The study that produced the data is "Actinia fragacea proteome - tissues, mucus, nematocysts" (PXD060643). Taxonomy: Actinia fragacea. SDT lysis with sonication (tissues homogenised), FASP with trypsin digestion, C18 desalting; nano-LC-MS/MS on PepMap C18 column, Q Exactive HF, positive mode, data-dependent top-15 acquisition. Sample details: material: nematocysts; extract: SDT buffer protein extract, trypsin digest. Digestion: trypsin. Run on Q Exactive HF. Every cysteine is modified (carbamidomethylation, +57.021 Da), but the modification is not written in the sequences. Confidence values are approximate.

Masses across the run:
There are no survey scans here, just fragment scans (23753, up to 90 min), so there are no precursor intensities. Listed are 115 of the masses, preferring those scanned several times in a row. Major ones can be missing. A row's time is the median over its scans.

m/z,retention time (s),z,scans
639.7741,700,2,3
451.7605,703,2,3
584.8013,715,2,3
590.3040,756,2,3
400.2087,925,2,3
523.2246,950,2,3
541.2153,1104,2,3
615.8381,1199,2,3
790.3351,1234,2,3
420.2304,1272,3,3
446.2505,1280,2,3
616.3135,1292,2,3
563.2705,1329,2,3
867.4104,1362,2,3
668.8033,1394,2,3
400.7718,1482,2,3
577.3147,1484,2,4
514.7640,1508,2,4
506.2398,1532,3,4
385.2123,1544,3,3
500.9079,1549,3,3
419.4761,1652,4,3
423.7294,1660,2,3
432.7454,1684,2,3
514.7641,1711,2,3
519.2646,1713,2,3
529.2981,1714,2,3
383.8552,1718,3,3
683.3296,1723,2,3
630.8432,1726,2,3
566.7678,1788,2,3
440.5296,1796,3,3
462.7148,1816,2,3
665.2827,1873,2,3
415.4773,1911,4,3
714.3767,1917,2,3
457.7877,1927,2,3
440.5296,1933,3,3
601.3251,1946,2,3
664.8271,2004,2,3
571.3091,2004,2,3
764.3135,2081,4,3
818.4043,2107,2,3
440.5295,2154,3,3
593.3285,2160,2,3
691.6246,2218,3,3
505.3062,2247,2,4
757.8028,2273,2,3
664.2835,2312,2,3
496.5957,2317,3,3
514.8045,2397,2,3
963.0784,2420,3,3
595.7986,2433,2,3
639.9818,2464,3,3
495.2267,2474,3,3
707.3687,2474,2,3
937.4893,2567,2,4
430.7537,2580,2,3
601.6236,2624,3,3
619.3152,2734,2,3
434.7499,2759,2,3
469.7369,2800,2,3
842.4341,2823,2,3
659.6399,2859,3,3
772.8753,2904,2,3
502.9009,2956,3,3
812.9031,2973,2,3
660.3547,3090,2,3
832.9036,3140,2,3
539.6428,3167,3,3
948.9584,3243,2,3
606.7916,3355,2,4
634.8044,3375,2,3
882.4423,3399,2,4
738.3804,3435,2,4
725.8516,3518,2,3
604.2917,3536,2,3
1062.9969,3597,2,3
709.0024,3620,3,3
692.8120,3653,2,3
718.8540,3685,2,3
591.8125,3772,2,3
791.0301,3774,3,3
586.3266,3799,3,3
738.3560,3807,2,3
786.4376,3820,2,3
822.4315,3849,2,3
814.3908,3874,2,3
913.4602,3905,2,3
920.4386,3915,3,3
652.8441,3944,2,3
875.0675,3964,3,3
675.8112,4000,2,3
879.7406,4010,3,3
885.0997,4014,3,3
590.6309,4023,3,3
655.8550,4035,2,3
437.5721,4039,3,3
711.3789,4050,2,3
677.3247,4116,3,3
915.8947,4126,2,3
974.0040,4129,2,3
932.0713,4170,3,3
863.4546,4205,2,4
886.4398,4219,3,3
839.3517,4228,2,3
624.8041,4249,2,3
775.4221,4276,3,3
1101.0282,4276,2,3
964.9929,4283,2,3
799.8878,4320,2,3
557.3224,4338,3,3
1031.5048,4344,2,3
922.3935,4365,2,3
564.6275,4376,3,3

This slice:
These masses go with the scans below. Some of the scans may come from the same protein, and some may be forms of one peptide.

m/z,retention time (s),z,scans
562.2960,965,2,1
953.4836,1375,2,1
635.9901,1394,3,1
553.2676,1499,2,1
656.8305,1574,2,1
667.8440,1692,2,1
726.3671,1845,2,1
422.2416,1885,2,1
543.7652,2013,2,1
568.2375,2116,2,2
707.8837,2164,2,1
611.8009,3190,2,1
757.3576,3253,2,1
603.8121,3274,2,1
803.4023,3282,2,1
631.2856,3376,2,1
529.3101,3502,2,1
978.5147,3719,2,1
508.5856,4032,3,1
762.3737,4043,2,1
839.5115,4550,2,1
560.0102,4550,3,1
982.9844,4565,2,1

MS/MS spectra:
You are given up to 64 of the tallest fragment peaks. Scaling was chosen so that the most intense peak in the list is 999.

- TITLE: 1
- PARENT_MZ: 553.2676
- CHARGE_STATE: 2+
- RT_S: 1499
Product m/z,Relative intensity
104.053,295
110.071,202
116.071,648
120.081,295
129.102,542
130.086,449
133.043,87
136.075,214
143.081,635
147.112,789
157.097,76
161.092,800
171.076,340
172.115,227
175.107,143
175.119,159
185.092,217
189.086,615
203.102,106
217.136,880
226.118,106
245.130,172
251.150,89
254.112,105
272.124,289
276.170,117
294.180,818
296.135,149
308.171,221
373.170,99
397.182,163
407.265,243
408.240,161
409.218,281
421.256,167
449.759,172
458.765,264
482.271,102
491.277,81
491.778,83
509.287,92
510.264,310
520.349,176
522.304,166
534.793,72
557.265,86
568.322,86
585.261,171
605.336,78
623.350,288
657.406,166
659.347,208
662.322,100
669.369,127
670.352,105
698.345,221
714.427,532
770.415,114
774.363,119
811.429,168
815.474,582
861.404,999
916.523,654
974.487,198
Peak annotations: y1 +R 175.119, y5 659.347, y6 +D 774.363, y7 +S 861.404, y8 +L 974.487, b2 +ML 245.130, a2 217.136, imm(M) 104.053
Best hit: MLSDNEQLR
Conf.: 85%
Protein: Cullin-associated NEDD8-dissociated protein 1-like isoform X1 (LOC116298808, A0A6P8I7D8, Actinia tenebrosa)

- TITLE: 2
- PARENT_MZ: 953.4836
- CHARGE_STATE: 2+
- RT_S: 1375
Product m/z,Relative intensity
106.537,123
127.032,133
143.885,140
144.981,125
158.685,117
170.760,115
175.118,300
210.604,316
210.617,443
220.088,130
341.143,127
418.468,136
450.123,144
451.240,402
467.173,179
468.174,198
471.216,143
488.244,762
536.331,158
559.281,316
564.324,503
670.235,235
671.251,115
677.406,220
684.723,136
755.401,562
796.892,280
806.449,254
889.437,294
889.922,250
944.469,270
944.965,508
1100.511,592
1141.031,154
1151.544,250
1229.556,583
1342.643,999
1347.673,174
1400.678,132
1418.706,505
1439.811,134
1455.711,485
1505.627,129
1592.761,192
Peak annotations: y1 +R 175.118, y4 +PSE 488.244, y5 +A 559.281, y7 +PV 755.401, y10 +GQC 1100.511, y11 +E 1229.556, y12 +L 1342.643, y13 +L 1455.711, y14++ +H 796.892, y16++ +GQ 889.437, b4 451.240, b5 +L 564.324, b6 +L 677.406, b7 +E 806.449, b12 1347.673, b13 +A 1418.706, y4-NH3 471.216, a5 536.331, precursor-H2O++ 944.469, precursor-NH3++ 944.965
Best hit: KGQHLLEGQCPVAPSER
Conf.: 99%
Protein: Trefoil factor 2-like (LOC116305200, A0A6P8IY78, Actinia tenebrosa)

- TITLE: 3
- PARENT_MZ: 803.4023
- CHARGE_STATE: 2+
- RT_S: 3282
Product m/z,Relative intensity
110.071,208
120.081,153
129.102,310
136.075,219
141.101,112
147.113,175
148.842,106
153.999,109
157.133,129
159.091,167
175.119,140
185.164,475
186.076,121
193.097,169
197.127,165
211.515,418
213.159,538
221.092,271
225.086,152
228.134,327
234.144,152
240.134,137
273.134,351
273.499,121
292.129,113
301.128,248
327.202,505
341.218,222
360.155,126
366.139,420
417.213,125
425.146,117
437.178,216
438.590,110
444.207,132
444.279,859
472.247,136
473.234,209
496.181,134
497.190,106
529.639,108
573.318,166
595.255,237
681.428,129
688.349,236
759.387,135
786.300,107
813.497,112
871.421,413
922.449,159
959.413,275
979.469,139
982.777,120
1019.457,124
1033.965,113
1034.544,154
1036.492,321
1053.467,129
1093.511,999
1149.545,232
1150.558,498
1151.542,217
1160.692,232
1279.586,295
Peak annotations: y1 +K 147.113, y2 +S 234.144, y4 +PL 444.279, y5 +E 573.318, y6 +D 688.349, y7 +A 759.387, y8 +Y 922.449, y9 +G 979.469, y10 +G 1036.492, y11 +G 1093.511, y12 +W 1279.586, b2 +VL 213.159, b3 +N 327.202, y1-H2O 129.102, y10-NH3 1019.457, a2 185.164, int(GYA) 292.129, int(WGG) 301.128, imm(Y) 136.075, imm(W) 159.091
Best hit: VLNWGGGYADEPLSK
Conf.: 99%
Protein: Diacylglycerol kinase (LOC116292254, A0A6P8HRS5, Actinia tenebrosa)

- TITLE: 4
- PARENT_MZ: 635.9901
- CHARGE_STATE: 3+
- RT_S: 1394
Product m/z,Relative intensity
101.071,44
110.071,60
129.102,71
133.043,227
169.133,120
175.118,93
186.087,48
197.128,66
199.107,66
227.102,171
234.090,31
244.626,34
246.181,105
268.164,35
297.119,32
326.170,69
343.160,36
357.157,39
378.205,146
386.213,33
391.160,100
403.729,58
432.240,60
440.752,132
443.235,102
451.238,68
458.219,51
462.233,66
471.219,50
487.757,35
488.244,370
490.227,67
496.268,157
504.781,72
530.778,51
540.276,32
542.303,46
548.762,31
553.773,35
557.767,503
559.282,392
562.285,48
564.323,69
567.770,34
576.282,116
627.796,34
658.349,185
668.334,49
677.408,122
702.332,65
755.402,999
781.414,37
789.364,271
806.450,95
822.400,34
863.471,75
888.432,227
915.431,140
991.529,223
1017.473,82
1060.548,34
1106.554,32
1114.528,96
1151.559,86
The same neutral mass as scan 2, at another charge and at about the same time. Recurring here: that scan's b4, b5, b6, b7, y1, y4, y5 and y7.
Peak annotations: y1 +R 175.118, y4 +PSE 488.244, y4++ 244.626, y5 +A 559.282, y6 +V 658.349, y7 +P 755.402, y7++ 378.205, y8 +C 915.431, y8++ 458.219, b4 451.238, b5 +L 564.323, b6 +L 677.408, b7 +E 806.450, b7++ 403.729, b8 +G 863.471, b8++ 432.240, b9 +Q 991.529, b9++ 496.268, b10 +C 1151.559, b10++ 576.282, y4-NH3 471.219, b9-NH3++ 487.757, b10-NH3++ 567.770, int(PV-CO) 169.133, int(GQ) 186.087, int(PV) 197.128, int(PVA) 268.164, int(CPV) 357.157, imm(Q) 101.071, imm(H) 110.071, imm(C(cam)) 133.043
Best hit: KGQHLLEGQCPVAPSER
Conf.: 99%
Protein: Trefoil factor 2-like (LOC116305200, A0A6P8IY78, Actinia tenebrosa)
Probably co-isolated: GTPEVSCVGPNR [z=2] - y3 386.213, y4 443.235, y5 542.303, y6 702.332, y7 789.364, y8 888.432, y9 1017.473, y10 1114.528

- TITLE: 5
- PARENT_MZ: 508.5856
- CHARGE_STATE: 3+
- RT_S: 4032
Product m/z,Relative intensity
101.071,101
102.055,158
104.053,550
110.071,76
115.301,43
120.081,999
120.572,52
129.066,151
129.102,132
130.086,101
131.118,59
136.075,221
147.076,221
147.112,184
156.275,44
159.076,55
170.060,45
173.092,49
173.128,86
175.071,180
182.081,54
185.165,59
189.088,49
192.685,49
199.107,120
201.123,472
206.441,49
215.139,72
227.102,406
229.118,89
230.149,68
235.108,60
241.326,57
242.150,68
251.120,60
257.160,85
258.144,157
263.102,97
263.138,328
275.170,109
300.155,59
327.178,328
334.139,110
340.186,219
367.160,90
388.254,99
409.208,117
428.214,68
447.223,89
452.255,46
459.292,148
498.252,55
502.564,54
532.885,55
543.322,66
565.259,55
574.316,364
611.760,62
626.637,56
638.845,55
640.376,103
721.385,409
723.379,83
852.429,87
Peak annotations: y1 +K 147.112, y2 +Q 275.170, y3 +I 388.254, y4 +A 459.292, y4++ 230.149, y5 +D 574.316, y6 +F 721.385, y7 +M 852.429, b2 +SS 175.071, y1-H2O 129.102, y1-NH3 130.086, y2-H2O 257.160, y2-NH3 258.144, a2 147.076, int(SA) 159.076, int(LS-CO) 173.128, int(PE-CO) 199.107, int(LS) 201.123, int(PE) 227.102, int(FD-CO) 235.108, int(IQ) 242.150, int(FD) 263.102, int(DAI) 300.155, int(FDA) 334.139, int(PEL) 340.186, int(DAIQ) 428.214, int(FDAI) 447.223, int(PELSA) 498.252, imm(Q) 101.071, imm(E) 102.055, imm(M) 104.053, imm(F) 120.081
Best hit: SSPELSAMFDAIQK
Conf.: 99%
Protein: Cullin-associated NEDD8-dissociated protein 1-like isoform X1 (LOC116298808, A0A6P8I7D8, Actinia tenebrosa)

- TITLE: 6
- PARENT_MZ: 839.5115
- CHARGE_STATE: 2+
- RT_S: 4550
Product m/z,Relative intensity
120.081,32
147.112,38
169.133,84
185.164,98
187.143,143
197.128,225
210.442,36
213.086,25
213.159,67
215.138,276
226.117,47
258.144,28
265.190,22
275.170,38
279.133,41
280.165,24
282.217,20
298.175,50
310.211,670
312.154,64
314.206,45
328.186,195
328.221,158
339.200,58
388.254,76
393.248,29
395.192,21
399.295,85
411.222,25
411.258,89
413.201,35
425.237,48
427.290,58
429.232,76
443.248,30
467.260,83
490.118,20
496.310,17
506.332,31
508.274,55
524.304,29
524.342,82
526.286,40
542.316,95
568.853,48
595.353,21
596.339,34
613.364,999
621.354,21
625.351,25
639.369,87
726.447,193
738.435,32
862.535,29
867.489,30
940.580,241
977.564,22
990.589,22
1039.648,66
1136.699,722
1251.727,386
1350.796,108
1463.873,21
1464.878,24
Peak annotations: y1 +K 147.112, y2 +Q 275.170, y3 +L 388.254, y5 +PQ 613.364, y6 +L 726.447, y8 +TL 940.580, y9 +V 1039.648, y10 +P 1136.699, y10++ 568.853, y11 +D 1251.727, y12 +V 1350.796, y13 +L 1463.873, b2 +LT 215.138, b3 +L 328.221, b4 +V 427.290, b5 +D 542.316, b6 +P 639.369, b7 +V 738.435, y2-NH3 258.144, y5-NH3 596.339, b2-H2O 197.128, b3-H2O 310.211, b5-H2O 524.304, b6-H2O 621.354, a2 187.143, a4 399.295, int(LV-CO) 185.164, int(DP) 213.086, int(LV) 213.159, int(PQ) 226.117, int(PVT-H2O) 280.165, int(PVT) 298.175, int(VDP) 312.154, int(TLV) 314.206, int(LVD) 328.186, int(LPQ) 339.200, int(VDPV) 411.222, int(PVTL) 411.258, int(DPVT) 413.201, int(LVDP) 425.237, int(TLVD) 429.232, int(PQLQ) 467.260, int(PVTLL) 524.342, y13 isotope 1464.878
Best hit: LTLVDPVTLLPQLQK
Conf.: 99%
Protein: Cullin-associated NEDD8-dissociated protein 1-like isoform X1 (LOC116298808, A0A6P8I7D8, Actinia tenebrosa)

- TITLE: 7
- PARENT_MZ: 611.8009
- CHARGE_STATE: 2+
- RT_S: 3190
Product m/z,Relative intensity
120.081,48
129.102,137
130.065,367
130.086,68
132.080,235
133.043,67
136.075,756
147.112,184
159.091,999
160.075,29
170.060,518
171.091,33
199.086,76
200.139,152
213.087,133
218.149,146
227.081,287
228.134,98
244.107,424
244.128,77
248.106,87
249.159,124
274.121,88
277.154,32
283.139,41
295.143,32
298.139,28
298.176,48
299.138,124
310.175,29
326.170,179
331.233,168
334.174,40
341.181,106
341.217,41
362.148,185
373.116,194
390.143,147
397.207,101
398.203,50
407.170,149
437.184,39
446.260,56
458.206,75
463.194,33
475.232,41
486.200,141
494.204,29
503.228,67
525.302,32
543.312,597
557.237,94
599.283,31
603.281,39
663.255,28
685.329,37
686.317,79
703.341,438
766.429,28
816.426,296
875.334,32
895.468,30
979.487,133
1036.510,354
Peak annotations: y1 +K 147.112, y2 +A 218.149, y3 +I 331.233, y4 +D 446.260, y5 +P 543.312, y6 +C 703.341, y7 +I 816.426, y8 +Y 979.487, y9 +G 1036.510, b2 +WG 244.107, b3 +Y 407.170, y1-H2O 129.102, y1-NH3 130.086, y2-H2O 200.139, y5-H2O 525.302, y6-H2O 685.329, y6-NH3 686.317, precursor-NH3++ 603.281, int(PD) 213.087, int(YI-CO) 249.159, int(IC) 274.121, int(YI) 277.154, int(PDI) 326.170, int(GYI) 334.174, int(CPD) 373.116, int(PDIA) 397.207, int(YIC) 437.184, int(ICPD) 486.200, int(GYIC) 494.204, imm(C(cam)) 133.043, imm(Y) 136.075, imm(W) 159.091
Best hit: WGYICPDIAK
Conf.: 99%
Protein: Actin-related protein 3 (LOC116306201, A0A6P8J1Y2, Actinia tenebrosa)

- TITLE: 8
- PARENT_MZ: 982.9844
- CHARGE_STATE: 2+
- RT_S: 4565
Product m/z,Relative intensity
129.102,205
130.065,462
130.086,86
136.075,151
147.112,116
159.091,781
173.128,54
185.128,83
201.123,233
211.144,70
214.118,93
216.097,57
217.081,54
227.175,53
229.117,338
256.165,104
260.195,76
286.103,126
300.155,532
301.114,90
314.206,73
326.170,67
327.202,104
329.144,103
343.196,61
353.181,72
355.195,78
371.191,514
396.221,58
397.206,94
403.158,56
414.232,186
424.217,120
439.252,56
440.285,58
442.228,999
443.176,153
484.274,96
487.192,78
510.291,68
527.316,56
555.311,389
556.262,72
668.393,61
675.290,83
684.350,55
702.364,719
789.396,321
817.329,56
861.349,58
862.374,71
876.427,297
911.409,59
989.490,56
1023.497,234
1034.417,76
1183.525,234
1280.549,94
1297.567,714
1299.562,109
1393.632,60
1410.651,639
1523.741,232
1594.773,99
Peak annotations: y1 +K 147.112, y2 +I 260.195, y6 702.364, y7 +S 789.396, y8 +S 876.427, y9 +F 1023.497, y10 +C 1183.525, y11 +N 1297.567, y12 +L 1410.651, y13 +I 1523.741, y14 +A 1594.773, b2 +DL 229.117, b3 +A 300.155, b4 +A 371.191, b5 +A 442.228, b6 +I 555.311, b7 +L 668.393, y1-H2O 129.102, y1-NH3 130.086, y6-H2O 684.350, y11-NH3 1280.549, y12-NH3 1393.632, b4-H2O 353.181, b5-H2O 424.217, a2 201.123, a4 343.196, a5 414.232, a6 527.316, int(LA) 185.128, int(AAA) 214.118, int(SE) 217.081, int(IL) 227.175, int(LAA) 256.165, int(LAAA) 327.202, int(PSEE) 443.176, int(PSEEI) 556.262
Best hit: DLAAAILNCFSSPSEEIK
Conf.: 99%
Protein: Cullin-associated NEDD8-dissociated protein 1-like isoform X1 (LOC116298808, A0A6P8I7D8, Actinia tenebrosa)

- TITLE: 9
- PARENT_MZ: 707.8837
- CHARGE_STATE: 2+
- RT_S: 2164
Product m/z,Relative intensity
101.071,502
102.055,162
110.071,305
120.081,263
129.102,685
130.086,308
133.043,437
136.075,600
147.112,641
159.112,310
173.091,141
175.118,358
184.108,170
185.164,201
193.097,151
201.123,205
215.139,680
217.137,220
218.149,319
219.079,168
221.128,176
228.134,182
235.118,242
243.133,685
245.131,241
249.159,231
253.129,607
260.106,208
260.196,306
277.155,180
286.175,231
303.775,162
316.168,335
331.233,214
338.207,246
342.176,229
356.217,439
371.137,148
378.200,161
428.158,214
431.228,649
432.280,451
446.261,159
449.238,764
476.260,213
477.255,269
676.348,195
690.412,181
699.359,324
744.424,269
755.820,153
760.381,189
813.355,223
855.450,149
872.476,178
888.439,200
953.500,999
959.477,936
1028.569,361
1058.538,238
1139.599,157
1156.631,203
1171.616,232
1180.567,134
Peak annotations: y1 +K 147.112, y2 +A 218.149, y4 +VE 446.261, y7 +NEA 760.381, y8 +Q 888.439, y9 +A 959.477, y10 +V 1058.538, b2 +EI 243.133, b3 +L 356.217, y1-H2O 129.102, y1-NH3 130.086, y2-NH3 201.123, b3-H2O 338.207, a1 102.055, a2 215.139, imm(Q) 101.071
Best hit: EILVAQNEAVEAK at M+1
Conf.: 99%
Protein: Centrosomal protein of 290 kDa-like (LOC116302632, A0A6P8IMQ0, Actinia tenebrosa)

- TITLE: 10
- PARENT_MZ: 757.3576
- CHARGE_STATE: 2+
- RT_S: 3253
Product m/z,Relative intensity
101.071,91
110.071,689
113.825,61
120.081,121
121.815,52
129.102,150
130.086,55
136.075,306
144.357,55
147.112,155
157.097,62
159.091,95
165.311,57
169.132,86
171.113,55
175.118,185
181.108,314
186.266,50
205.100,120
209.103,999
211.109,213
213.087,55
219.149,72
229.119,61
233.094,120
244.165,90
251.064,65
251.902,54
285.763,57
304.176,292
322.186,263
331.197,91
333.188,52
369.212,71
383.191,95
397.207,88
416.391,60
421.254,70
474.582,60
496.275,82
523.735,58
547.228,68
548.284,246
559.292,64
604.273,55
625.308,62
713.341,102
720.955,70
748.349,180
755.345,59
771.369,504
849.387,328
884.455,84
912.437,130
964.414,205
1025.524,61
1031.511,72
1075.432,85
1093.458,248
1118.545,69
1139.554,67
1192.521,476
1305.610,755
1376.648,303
Peak annotations: y1 +R 175.118, y4 +LME 548.284, y6 +WD 849.387, y7 +D 964.414, y8 +E 1093.458, y8++ 547.228, y9 +V 1192.521, y10 +I 1305.610, y11 +A 1376.648, b2 +HA 209.103, b3 +I 322.186, b4 +V 421.254, b3-H2O 304.176, a2 181.108, precursor-H2O++ 748.349, int(VE-H2O) 211.109, int(VE) 229.119, imm(H) 110.071, imm(W) 159.091
Best hit: HAIVEDWDLMER
Conf.: 99%
Protein: Actin-related protein 3 (LOC116306201, A0A6P8J1Y2, Actinia tenebrosa)

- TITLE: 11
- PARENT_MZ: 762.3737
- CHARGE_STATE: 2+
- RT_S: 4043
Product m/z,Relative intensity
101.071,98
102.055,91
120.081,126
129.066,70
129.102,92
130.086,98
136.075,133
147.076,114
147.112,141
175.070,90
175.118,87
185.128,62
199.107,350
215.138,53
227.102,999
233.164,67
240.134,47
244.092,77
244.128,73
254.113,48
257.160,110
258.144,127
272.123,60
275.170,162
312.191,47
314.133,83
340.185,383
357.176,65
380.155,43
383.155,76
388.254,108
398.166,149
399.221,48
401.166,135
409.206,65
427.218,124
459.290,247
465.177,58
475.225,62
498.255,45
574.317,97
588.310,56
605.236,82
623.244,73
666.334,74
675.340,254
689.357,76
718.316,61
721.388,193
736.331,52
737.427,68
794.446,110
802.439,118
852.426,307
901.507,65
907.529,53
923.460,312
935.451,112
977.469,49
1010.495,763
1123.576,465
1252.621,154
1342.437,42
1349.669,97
Same neutral mass as scan 5, in a different charge state and at about the same time. Shared peaks include scan 5's b2, y1, y2, y3, y4, y5, y6 and y7.
Peak annotations: y1 +K 147.112, y2 +Q 275.170, y3 +I 388.254, y4 +A 459.290, y5 +D 574.317, y6 +F 721.388, y7 +M 852.426, y8 +A 923.460, y9 +S 1010.495, y10 +L 1123.576, y11 +E 1252.621, y12 +P 1349.669, y12++ 675.340, b2 +SS 175.070, b3 +P 272.123, b4 +E 401.166, y1-H2O 129.102, y1-NH3 130.086, y2-H2O 257.160, y2-NH3 258.144, y12-H2O++ 666.334, b3-H2O 254.113, b4-H2O 383.155, a2 147.076, a3 244.128, int(AI) 185.128, int(PE-CO) 199.107, int(PE) 227.102, int(SPE) 314.133, int(PEL) 340.185, int(SPEL) 427.218, int(AMFD) 465.177, int(PELSA) 498.255, imm(Q) 101.071, imm(E) 102.055, imm(F) 120.081
Best hit: SSPELSAMFDAIQK
Conf.: 99%
Protein: Cullin-associated NEDD8-dissociated protein 1-like isoform X1 (LOC116298808, A0A6P8I7D8, Actinia tenebrosa)

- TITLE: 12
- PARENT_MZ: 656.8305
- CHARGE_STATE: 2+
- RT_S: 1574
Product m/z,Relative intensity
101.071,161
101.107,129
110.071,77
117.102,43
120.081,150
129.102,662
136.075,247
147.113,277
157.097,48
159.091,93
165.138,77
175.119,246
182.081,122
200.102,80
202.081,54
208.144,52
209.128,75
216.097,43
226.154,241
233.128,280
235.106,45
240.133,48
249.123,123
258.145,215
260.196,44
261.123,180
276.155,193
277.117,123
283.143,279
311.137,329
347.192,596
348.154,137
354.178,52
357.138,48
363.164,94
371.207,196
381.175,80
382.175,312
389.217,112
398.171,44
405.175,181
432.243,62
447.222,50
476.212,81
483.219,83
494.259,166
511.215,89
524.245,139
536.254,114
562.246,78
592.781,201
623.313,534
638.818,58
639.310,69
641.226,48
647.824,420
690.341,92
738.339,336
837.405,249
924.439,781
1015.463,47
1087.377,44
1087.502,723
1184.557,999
Peak annotations: y1 +R 175.119, y4 +GYE 524.245, y5 +V 623.313, y6 +D 738.339, y7 +V 837.405, y8 +S 924.439, y9 +Y 1087.502, y10 +P 1184.557, y10++ 592.781, b2 +KP 226.154, b3 +Y 389.217, b6 +SVD 690.341, b2-H2O 208.144, b2-NH3 209.128, b3-H2O 371.207, a1 101.107, precursor-H2O++ 647.824, int(VG-CO) 129.102, int(VG) 157.097, int(PY-CO) 233.128, int(PY) 261.123, int(PYS) 348.154, int(PYSV) 447.222, int(PYSVD) 562.246, imm(Y) 136.075
Best hit: KPYSVDVGYER
Conf.: 99%
Protein: Actin-related protein 3 (LOC116306201, A0A6P8J1Y2, Actinia tenebrosa)

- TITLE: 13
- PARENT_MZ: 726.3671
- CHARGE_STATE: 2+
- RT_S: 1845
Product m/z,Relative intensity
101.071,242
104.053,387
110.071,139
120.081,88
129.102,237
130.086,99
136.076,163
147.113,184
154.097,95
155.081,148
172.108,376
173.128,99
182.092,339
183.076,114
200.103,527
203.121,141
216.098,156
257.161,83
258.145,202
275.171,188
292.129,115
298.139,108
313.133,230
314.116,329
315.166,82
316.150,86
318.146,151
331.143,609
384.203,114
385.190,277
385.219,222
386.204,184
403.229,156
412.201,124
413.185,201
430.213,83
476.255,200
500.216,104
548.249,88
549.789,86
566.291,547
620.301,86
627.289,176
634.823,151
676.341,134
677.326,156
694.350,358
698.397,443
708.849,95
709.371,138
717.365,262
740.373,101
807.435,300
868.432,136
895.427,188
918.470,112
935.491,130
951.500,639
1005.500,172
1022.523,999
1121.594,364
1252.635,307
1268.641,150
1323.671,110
Peak annotations: y1 +K 147.113, y2 +Q 275.171, y3 +Q 403.229, y4 +Y 566.291, y5 +Q 694.350, y6 +I 807.435, y7 +Q 935.491, y8 +S 1022.523, y9 +V 1121.594, y10 +M 1252.635, y11 +A 1323.671, b2 +QA 200.103, b3 +M 331.143, b4 +V 430.213, y1-H2O 129.102, y1-NH3 130.086, y2-H2O 257.161, y2-NH3 258.145, y3-H2O 385.219, y3-NH3 386.204, y5-NH3 677.326, y7-NH3 918.470, y8-NH3 1005.500, b2-H2O 182.092, b2-NH3 183.076, b3-H2O 313.133, b3-NH3 314.116, b4-H2O 412.201, b4-NH3 413.185, b5-NH3 500.216, b6-H2O 627.289, b7-H2O 740.373, b8-H2O 868.432, a1 101.071, a2 172.108, precursor-H2O++ 717.365, int(SQ) 216.098, int(QY) 292.129, int(VSQ) 315.166, int(MVS) 318.146, int(QYQQ) 548.249, imm(M) 104.053, imm(Y) 136.076
Best hit: QAMVSQIQYQQK
Conf.: 99%
Protein: Erlin-1-like (LOC116289434, A0A6P8HAS1, Actinia tenebrosa)

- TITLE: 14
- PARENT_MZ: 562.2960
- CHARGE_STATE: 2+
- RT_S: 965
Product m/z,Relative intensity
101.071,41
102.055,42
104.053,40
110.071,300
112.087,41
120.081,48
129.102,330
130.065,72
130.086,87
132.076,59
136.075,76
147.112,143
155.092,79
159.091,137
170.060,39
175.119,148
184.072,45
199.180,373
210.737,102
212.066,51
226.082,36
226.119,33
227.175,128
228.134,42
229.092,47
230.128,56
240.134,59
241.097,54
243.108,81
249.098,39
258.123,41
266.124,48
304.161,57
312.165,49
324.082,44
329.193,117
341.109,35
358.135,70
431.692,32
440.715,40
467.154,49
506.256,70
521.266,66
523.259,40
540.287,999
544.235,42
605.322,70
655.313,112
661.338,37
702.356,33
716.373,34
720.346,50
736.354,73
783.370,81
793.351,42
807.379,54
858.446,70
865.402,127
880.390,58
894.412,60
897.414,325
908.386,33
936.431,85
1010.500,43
Peak annotations: y1 +R 175.119, y3 +PG 329.193, y5 +PN 540.287, y6 +D 655.313, y7 +Q 783.370, y8 +N 897.414, y9 +I 1010.500, b2 +II 227.175, y3-NH3 312.165, y5-NH3 523.259, y8-NH3 880.390, a2 199.180, int(IN) 228.134, int(NQ) 243.108, int(NQD) 358.135, imm(Q) 101.071, imm(R-NH3) 112.087
Best hit: IINQDPNPGR
Conf.: 99%
Protein: Uncharacterized protein LOC116299719 (LOC116299719, A0A6P8IDH9, Actinia tenebrosa)

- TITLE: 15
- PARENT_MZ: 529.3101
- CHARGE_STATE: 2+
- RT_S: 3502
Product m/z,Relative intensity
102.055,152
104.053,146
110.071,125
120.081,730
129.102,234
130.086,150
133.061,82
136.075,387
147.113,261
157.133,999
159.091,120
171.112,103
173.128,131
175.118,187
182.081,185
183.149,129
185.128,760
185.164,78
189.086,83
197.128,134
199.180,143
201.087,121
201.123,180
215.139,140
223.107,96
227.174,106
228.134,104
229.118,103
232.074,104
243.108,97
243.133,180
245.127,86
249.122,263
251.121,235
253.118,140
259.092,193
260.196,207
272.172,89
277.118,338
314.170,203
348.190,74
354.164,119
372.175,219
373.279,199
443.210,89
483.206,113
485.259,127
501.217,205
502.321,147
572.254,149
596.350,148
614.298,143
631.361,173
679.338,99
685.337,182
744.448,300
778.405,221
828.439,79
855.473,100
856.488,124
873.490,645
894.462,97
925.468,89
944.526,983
Peak annotations: y1 +K 147.113, y2 +L 260.196, y3 +I 373.279, y4 +E 502.321, y5 +E 631.361, y6 +L 744.448, y7 +E 873.490, y8 +A 944.526, b2 +IA 185.128, b3 +E 314.170, b6 +LEE 685.337, y1-H2O 129.102, y1-NH3 130.086, y7-H2O 855.473, a2 157.133, int(IL-CO) 199.180, int(AE) 201.087, int(EL-CO) 215.139, int(IL) 227.174, int(EL) 243.133, int(EE) 259.092, int(ELE-H2O) 354.164, int(ELE) 372.175, int(AELE) 443.210, int(LEEI) 485.259, int(ELEE) 501.217, imm(E) 102.055
Best hit: IAELEEILK
Conf.: 99%
Protein: Centrosomal protein of 290 kDa-like (LOC116302632, A0A6P8IMQ0, Actinia tenebrosa)

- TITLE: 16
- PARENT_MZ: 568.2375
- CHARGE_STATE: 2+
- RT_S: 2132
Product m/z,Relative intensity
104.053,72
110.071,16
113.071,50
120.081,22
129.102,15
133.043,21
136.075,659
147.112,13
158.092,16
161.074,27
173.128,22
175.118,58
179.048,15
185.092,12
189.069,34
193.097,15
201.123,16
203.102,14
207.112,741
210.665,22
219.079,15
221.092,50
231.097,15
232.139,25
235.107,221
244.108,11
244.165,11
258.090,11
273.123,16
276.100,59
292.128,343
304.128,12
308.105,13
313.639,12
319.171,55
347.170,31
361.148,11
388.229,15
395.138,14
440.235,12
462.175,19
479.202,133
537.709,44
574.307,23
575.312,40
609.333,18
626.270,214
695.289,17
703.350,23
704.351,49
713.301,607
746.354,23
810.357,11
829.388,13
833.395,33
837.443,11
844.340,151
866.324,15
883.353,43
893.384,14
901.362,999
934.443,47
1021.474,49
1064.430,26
Peak annotations: y1 +R 175.118, y2 +G 232.139, y3 +S 319.171, y4 +C 479.202, y5 +F 626.270, y5++ 313.639, y6 +S 713.301, y7 +M 844.340, y8 +G 901.362, y9 +Y 1064.430, b2 +AY 235.107, b3 +G 292.128, y1-NH3 158.092, y4-NH3 462.175, y6-H2O 695.289, y8-H2O 883.353, a2 207.112, int(GM-CO) 161.074, int(GM) 189.069, int(YG-CO) 193.097, int(MS) 219.079, int(YG) 221.092, int(GMS-H2O) 258.090, int(GMS) 276.100, int(FC) 308.105, int(SFC) 395.138, imm(M) 104.053, imm(F) 120.081, imm(C(cam)) 133.043, imm(Y) 136.075
Best hit: AYGMSFCSGR
Conf.: 99%
Protein: Trefoil factor 2-like (LOC116305200, A0A6P8IY78, Actinia tenebrosa)

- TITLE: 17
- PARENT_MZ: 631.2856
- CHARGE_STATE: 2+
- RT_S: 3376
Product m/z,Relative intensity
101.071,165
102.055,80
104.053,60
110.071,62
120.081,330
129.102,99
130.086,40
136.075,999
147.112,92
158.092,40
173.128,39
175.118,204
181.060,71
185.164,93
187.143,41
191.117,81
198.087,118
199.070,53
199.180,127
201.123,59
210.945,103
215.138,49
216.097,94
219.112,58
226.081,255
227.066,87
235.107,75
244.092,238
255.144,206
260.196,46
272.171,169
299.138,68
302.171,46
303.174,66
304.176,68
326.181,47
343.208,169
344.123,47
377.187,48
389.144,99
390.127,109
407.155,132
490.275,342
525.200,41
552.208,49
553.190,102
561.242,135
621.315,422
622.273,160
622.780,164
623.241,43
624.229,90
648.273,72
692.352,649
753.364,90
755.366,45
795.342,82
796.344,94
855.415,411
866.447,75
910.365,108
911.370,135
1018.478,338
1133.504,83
Peak annotations: y1 +R 175.118, y2 +P 272.171, y3 +A 343.208, y4 +F 490.275, y5 +M 621.315, y6 +A 692.352, y7 +Y 855.415, y8 +Y 1018.478, y9 +D 1133.504, b2 +QD 244.092, b3 +Y 407.155, y1-NH3 158.092, y2-NH3 255.144, y3-NH3 326.181, b2-H2O 226.081, b2-NH3 227.066, b3-H2O 389.144, b3-NH3 390.127, b4-H2O 552.208, b4-NH3 553.190, b5-H2O 623.241, b5-NH3 624.229, a1 101.071, a2 216.097, int(FA-CO) 191.117, int(FA) 219.112, imm(M) 104.053, imm(F) 120.081, imm(Y) 136.075
Best hit: QDYYAMFAPR
Conf.: 99%
Protein: Paxillin-like isoform X1 (LOC116305734, A0A6P8J055, Actinia tenebrosa)
Probably co-isolated: FSHPGVQLIDFSPCER [z=3] - b2 235.107, y4 561.242, y5 648.273, b7 753.364, y6 795.342, b8 866.447, y7 910.365

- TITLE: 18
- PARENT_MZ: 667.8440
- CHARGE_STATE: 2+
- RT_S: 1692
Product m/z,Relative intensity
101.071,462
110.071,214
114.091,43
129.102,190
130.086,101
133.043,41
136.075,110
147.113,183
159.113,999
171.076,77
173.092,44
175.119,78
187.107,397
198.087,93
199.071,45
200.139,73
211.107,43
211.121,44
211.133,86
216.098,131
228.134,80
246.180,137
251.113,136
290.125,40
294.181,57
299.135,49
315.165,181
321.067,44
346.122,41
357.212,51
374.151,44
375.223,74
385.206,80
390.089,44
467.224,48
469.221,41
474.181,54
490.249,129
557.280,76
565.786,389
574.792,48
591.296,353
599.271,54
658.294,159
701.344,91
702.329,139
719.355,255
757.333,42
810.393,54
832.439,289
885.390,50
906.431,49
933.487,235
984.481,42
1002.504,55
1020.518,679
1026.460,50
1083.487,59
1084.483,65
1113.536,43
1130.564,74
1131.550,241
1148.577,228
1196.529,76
Peak annotations: y1 +K 147.113, y2 +V 246.180, y3 +E 375.223, y4 +D 490.249, y5 +T 591.296, y6 +Q 719.355, y7 +L 832.439, y8 +T 933.487, y9 +S 1020.518, y10 +Q 1148.577, y10++ 574.792, b2 +SV 187.107, b3 +Q 315.165, y1-H2O 129.102, y1-NH3 130.086, y3-H2O 357.212, y6-H2O 701.344, y6-NH3 702.329, y9-H2O 1002.504, y10-H2O 1130.564, y10-NH3 1131.550, y10-H2O++ 565.786, a2 159.113, int(QS-H2O) 198.087, int(VQ-CO) 200.139, int(QS) 216.098, int(VQ) 228.134, int(TDE) 346.122, int(QTDE) 474.181, imm(Q) 101.071
Best hit: SVQSTLQTDEVK
Conf.: 99%
Protein: Erlin-1-like (LOC116289434, A0A6P8HAS1, Actinia tenebrosa)

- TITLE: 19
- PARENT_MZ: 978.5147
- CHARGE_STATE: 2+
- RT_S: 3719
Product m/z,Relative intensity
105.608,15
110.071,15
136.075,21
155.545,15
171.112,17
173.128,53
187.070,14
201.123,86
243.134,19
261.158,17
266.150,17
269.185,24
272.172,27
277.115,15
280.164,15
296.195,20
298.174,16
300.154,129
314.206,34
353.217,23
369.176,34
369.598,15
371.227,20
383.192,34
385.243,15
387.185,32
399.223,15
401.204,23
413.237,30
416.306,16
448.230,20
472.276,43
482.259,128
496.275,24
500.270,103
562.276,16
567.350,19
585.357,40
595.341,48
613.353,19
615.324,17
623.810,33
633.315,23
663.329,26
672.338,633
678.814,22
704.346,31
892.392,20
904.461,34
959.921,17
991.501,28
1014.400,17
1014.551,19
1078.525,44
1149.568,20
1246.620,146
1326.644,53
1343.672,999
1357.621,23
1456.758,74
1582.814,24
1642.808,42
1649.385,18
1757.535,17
Peak annotations: y3 +ICR 448.230, y4 +N 562.276, y5 +A 633.315, y6 +A 704.346, y8 +SL 904.461, y9 +S 991.501, y10 +S 1078.525, y11 +A 1149.568, y12 +P 1246.620, y12++ 623.810, y13 +P 1343.672, y13++ 672.338, y14 +L 1456.758, y16 +GE 1642.808, b2 +TV 201.123, b3 +I 314.206, b4 +G 371.227, b5 +E 500.270, b6 +L 613.353, y13-NH3 1326.644, y13-H2O++ 663.329, b3-H2O 296.195, b4-H2O 353.217, b5-H2O 482.259, b6-H2O 595.341, a2 173.128, a5 472.276, a6 585.357, int(IG) 171.112, int(GE) 187.070, int(EL) 243.134, int(PPA) 266.150, int(IGE) 300.154, int(VIGE) 399.223, int(IGEL) 413.237
Best hit: TVIGELPPASSSLAANICR
Conf.: 99%
Protein: Cullin-associated NEDD8-dissociated protein 1-like isoform X1 (LOC116298808, A0A6P8I7D8, Actinia tenebrosa)

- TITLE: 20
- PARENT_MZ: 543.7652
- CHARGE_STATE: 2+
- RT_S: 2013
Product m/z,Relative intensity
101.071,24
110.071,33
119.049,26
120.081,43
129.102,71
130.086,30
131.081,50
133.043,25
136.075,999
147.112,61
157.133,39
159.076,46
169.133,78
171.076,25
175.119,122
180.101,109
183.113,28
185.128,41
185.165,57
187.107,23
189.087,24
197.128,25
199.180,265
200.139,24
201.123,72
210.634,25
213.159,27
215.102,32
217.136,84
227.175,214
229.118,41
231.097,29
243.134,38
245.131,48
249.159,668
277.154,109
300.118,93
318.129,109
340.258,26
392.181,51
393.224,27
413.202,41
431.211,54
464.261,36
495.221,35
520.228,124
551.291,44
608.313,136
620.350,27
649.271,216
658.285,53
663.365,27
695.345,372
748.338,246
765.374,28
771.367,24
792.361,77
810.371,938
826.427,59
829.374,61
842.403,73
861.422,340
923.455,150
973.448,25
Peak annotations: y1 +R 175.119, y3 +FA 393.224, y4 +A 464.261, y5 +S 551.291, y6 +G 608.313, y7 +S 695.345, y8 +D 810.371, y9 +L 923.455, b2 +YL 277.154, b3 +D 392.181, y8-H2O 792.361, a2 249.159, int(SA-CO) 131.081, int(SA) 159.076, int(LD-CO) 201.123, int(LD) 229.118, imm(F) 120.081, imm(Y) 136.075
Best hit: YLDSGSAFAR
Conf.: 99%
Protein: Cullin-associated NEDD8-dissociated protein 1-like isoform X1 (LOC116298808, A0A6P8I7D8, Actinia tenebrosa)
Probably co-isolated: LIIVEGCQR [z=2] - b2 227.175, b3 340.258, y4 520.228, y5 649.271, y6 748.338, y7 861.422

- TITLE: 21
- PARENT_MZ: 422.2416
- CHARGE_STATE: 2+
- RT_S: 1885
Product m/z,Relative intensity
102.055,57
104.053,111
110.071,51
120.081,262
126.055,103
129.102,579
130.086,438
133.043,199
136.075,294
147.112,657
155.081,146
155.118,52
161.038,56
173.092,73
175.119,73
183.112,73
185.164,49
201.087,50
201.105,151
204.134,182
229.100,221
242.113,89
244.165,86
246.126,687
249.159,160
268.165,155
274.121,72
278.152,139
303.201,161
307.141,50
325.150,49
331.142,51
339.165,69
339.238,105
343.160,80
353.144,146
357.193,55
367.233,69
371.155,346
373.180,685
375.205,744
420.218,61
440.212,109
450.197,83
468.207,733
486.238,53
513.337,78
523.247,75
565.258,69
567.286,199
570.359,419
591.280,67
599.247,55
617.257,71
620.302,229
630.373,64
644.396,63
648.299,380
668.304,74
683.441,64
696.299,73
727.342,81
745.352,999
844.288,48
Peak annotations: y1 +K 147.112, y2 +G 204.134, y3 +V 303.201, y5 +PL 513.337, y6 +G 570.359, y7 +L 683.441, b2 +CL 274.121, b3 +G 331.142, y1-H2O 129.102, y1-NH3 130.086, a1 133.043, a2 246.126, int(LGP) 268.165, int(GPLV) 367.233
Best hit: CLGPLVGK
Conf.: 99%
Protein: Cullin-associated NEDD8-dissociated protein 1-like isoform X1 (LOC116298808, A0A6P8I7D8, Actinia tenebrosa)

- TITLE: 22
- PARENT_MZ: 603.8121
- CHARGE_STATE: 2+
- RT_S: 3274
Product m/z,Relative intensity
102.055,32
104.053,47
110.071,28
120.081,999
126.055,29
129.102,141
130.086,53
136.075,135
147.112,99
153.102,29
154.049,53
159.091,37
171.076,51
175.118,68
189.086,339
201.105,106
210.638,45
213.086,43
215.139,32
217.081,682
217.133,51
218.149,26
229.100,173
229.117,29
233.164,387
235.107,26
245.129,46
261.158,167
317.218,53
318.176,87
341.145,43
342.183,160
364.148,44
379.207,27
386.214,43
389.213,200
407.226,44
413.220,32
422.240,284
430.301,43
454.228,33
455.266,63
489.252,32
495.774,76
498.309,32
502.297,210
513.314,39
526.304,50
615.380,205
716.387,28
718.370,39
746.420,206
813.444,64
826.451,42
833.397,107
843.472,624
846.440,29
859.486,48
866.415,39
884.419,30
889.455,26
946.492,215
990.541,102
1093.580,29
Peak annotations: y1 +K 147.112, y3 +GN 318.176, y4 +A 389.213, y5 +I 502.297, y6 +I 615.380, y7 +M 746.420, y8 +P 843.472, y8++ 422.240, y9 +F 990.541, y9++ 495.774, b2 +SE 217.081, b3 +F 364.148, y1-H2O 129.102, y1-NH3 130.086, y8-NH3 826.451, a2 189.086, int(PM-CO) 201.105, int(FP-CO) 217.133, int(PM) 229.100, int(FP) 245.129, int(PMI) 342.183, int(PMII) 455.266, int(FPMI) 489.252, int(PMIIA) 526.304, imm(E) 102.055, imm(M) 104.053, imm(F) 120.081
Best hit: SEFPMIIAGNK
Conf.: 99%
Protein: Ras-like protein RAS2 (LOC116288200, A0A6P8H372, Actinia tenebrosa)
Probably co-isolated: LAGHVGFDSLPDQLVNK [z=3] - b4 379.207, y6 716.387, y7 813.444, b9 884.419

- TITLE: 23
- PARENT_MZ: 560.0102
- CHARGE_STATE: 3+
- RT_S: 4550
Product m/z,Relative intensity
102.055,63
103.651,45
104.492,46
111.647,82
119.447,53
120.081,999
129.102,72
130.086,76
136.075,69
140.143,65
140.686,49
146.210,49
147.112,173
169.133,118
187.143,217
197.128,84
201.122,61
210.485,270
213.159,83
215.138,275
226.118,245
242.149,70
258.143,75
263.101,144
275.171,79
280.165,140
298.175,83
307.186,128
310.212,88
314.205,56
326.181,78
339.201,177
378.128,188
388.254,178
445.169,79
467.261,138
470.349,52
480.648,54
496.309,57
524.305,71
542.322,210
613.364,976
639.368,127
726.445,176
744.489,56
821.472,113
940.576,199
The same neutral mass as scan 6, in a different charge state and at about the same time. The peaks in common include that scan's b5, b6, y1, y2, y3, y5, y6 and y8.
Peak annotations: y1 +K 147.112, y2 +Q 275.171, y3 +L 388.254, y5 +PQ 613.364, y5++ 307.186, y6 +L 726.445, y8 +TL 940.576, b2 +LT 215.138, b5 +LVD 542.322, b6 +P 639.368, y1-H2O 129.102, y1-NH3 130.086, y2-NH3 258.143, b2-H2O 197.128, b3-H2O 310.212, b5-H2O 524.305, b8-H2O 821.472, a2 187.143, int(VT) 201.122, int(LV) 213.159, int(PQ) 226.118, int(QL) 242.149, int(PVT-H2O) 280.165, int(PVT) 298.175, int(TLV) 314.205, int(LPQ) 339.201, int(PQLQ) 467.261
Best hit: LTLVDPVTLLPQLQK
Conf.: 99%
Protein: Cullin-associated NEDD8-dissociated protein 1-like isoform X1 (LOC116298808, A0A6P8I7D8, Actinia tenebrosa)

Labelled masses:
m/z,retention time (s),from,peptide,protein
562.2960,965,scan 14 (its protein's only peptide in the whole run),IINQDPNPGR,Uncharacterized protein LOC116299719 (A0A6P8IDH9) (rests on one peptide)
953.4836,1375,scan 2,KGQHLLEGQCPVAPSER,Trefoil factor 2-like (A0A6P8IY78)
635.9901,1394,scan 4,KGQHLLEGQCPVAPSER,Trefoil factor 2-like (A0A6P8IY78)
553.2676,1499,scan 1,MLSDNEQLR,Cullin-associated NEDD8-dissociated protein 1-like isoform X1 (A0A6P8I7D8)
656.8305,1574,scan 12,KPYSVDVGYER,Actin-related protein 3 (A0A6P8J1Y2)
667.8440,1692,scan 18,SVQSTLQTDEVK,Erlin-1-like (A0A6P8HAS1)
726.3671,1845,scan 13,QAMVSQIQYQQK,Erlin-1-like (A0A6P8HAS1)
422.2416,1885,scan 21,CLGPLVGK,Cullin-associated NEDD8-dissociated protein 1-like isoform X1 (A0A6P8I7D8)
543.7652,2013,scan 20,YLDSGSAFAR,Cullin-associated NEDD8-dissociated protein 1-like isoform X1 (A0A6P8I7D8)
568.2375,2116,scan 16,AYGMSFCSGR,Trefoil factor 2-like (A0A6P8IY78)
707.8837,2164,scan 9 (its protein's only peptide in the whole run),EILVAQNEAVEAK at M+1,Centrosomal protein of 290 kDa-like (A0A6P8IMQ0) (rests on one peptide)
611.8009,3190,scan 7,WGYICPDIAK,Actin-related protein 3 (A0A6P8J1Y2)
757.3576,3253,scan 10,HAIVEDWDLMER,Actin-related protein 3 (A0A6P8J1Y2)
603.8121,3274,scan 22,SEFPMIIAGNK,Ras-like protein RAS2 (A0A6P8H372)
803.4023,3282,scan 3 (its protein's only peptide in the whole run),VLNWGGGYADEPLSK,Diacylglycerol kinase (A0A6P8HRS5) (rests on one peptide)
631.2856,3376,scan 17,QDYYAMFAPR,Paxillin-like isoform X1 (A0A6P8J055)
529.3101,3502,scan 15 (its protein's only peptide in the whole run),IAELEEILK,Centrosomal protein of 290 kDa-like (A0A6P8IMQ0) (rests on one peptide)
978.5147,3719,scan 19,TVIGELPPASSSLAANICR,Cullin-associated NEDD8-dissociated protein 1-like isoform X1 (A0A6P8I7D8)
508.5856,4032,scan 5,SSPELSAMFDAIQK,Cullin-associated NEDD8-dissociated protein 1-like isoform X1 (A0A6P8I7D8)
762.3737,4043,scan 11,SSPELSAMFDAIQK,Cullin-associated NEDD8-dissociated protein 1-like isoform X1 (A0A6P8I7D8)
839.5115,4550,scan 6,LTLVDPVTLLPQLQK,Cullin-associated NEDD8-dissociated protein 1-like isoform X1 (A0A6P8I7D8)
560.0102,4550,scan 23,LTLVDPVTLLPQLQK,Cullin-associated NEDD8-dissociated protein 1-like isoform X1 (A0A6P8I7D8)
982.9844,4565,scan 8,DLAAAILNCFSSPSEEIK,Cullin-associated NEDD8-dissociated protein 1-like isoform X1 (A0A6P8I7D8)

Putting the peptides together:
- Scans 1, 5, 6, 8, 11, 19, 20, 21 and 23: 7 peptides of Cullin-associated NEDD8-dissociated protein 1-like isoform X1 (LOC116298808, A0A6P8I7D8, Actinia tenebrosa). These scans cover residues 71-78, 95-103, 112-130, 854-871, 961-985 and 1207-1220 of its 1231 residues.
- Scans 2, 4 and 16: 2 peptides of Trefoil factor 2-like (LOC116305200, A0A6P8IY78, Actinia tenebrosa). These scans cover residues 74-90 and 152-161 of its 171 residues.
- Scans 7, 10 and 12: 3 peptides of Actin-related protein 3 (LOC116306201, A0A6P8J1Y2, Actinia tenebrosa). These scans cover residues 80-91, 231-240 and 265-275 of its 418 residues.
- Scans 9 and 15: 2 peptides of Centrosomal protein of 290 kDa-like (LOC116302632, A0A6P8IMQ0, Actinia tenebrosa). These scans cover residues 515-527 and 2089-2097 of its 3056 residues.
- Scans 13 and 18: 2 peptides of Erlin-1-like (LOC116289434, A0A6P8HAS1, Actinia tenebrosa). These scans cover residues 60-71 and 220-231 of its 320 residues.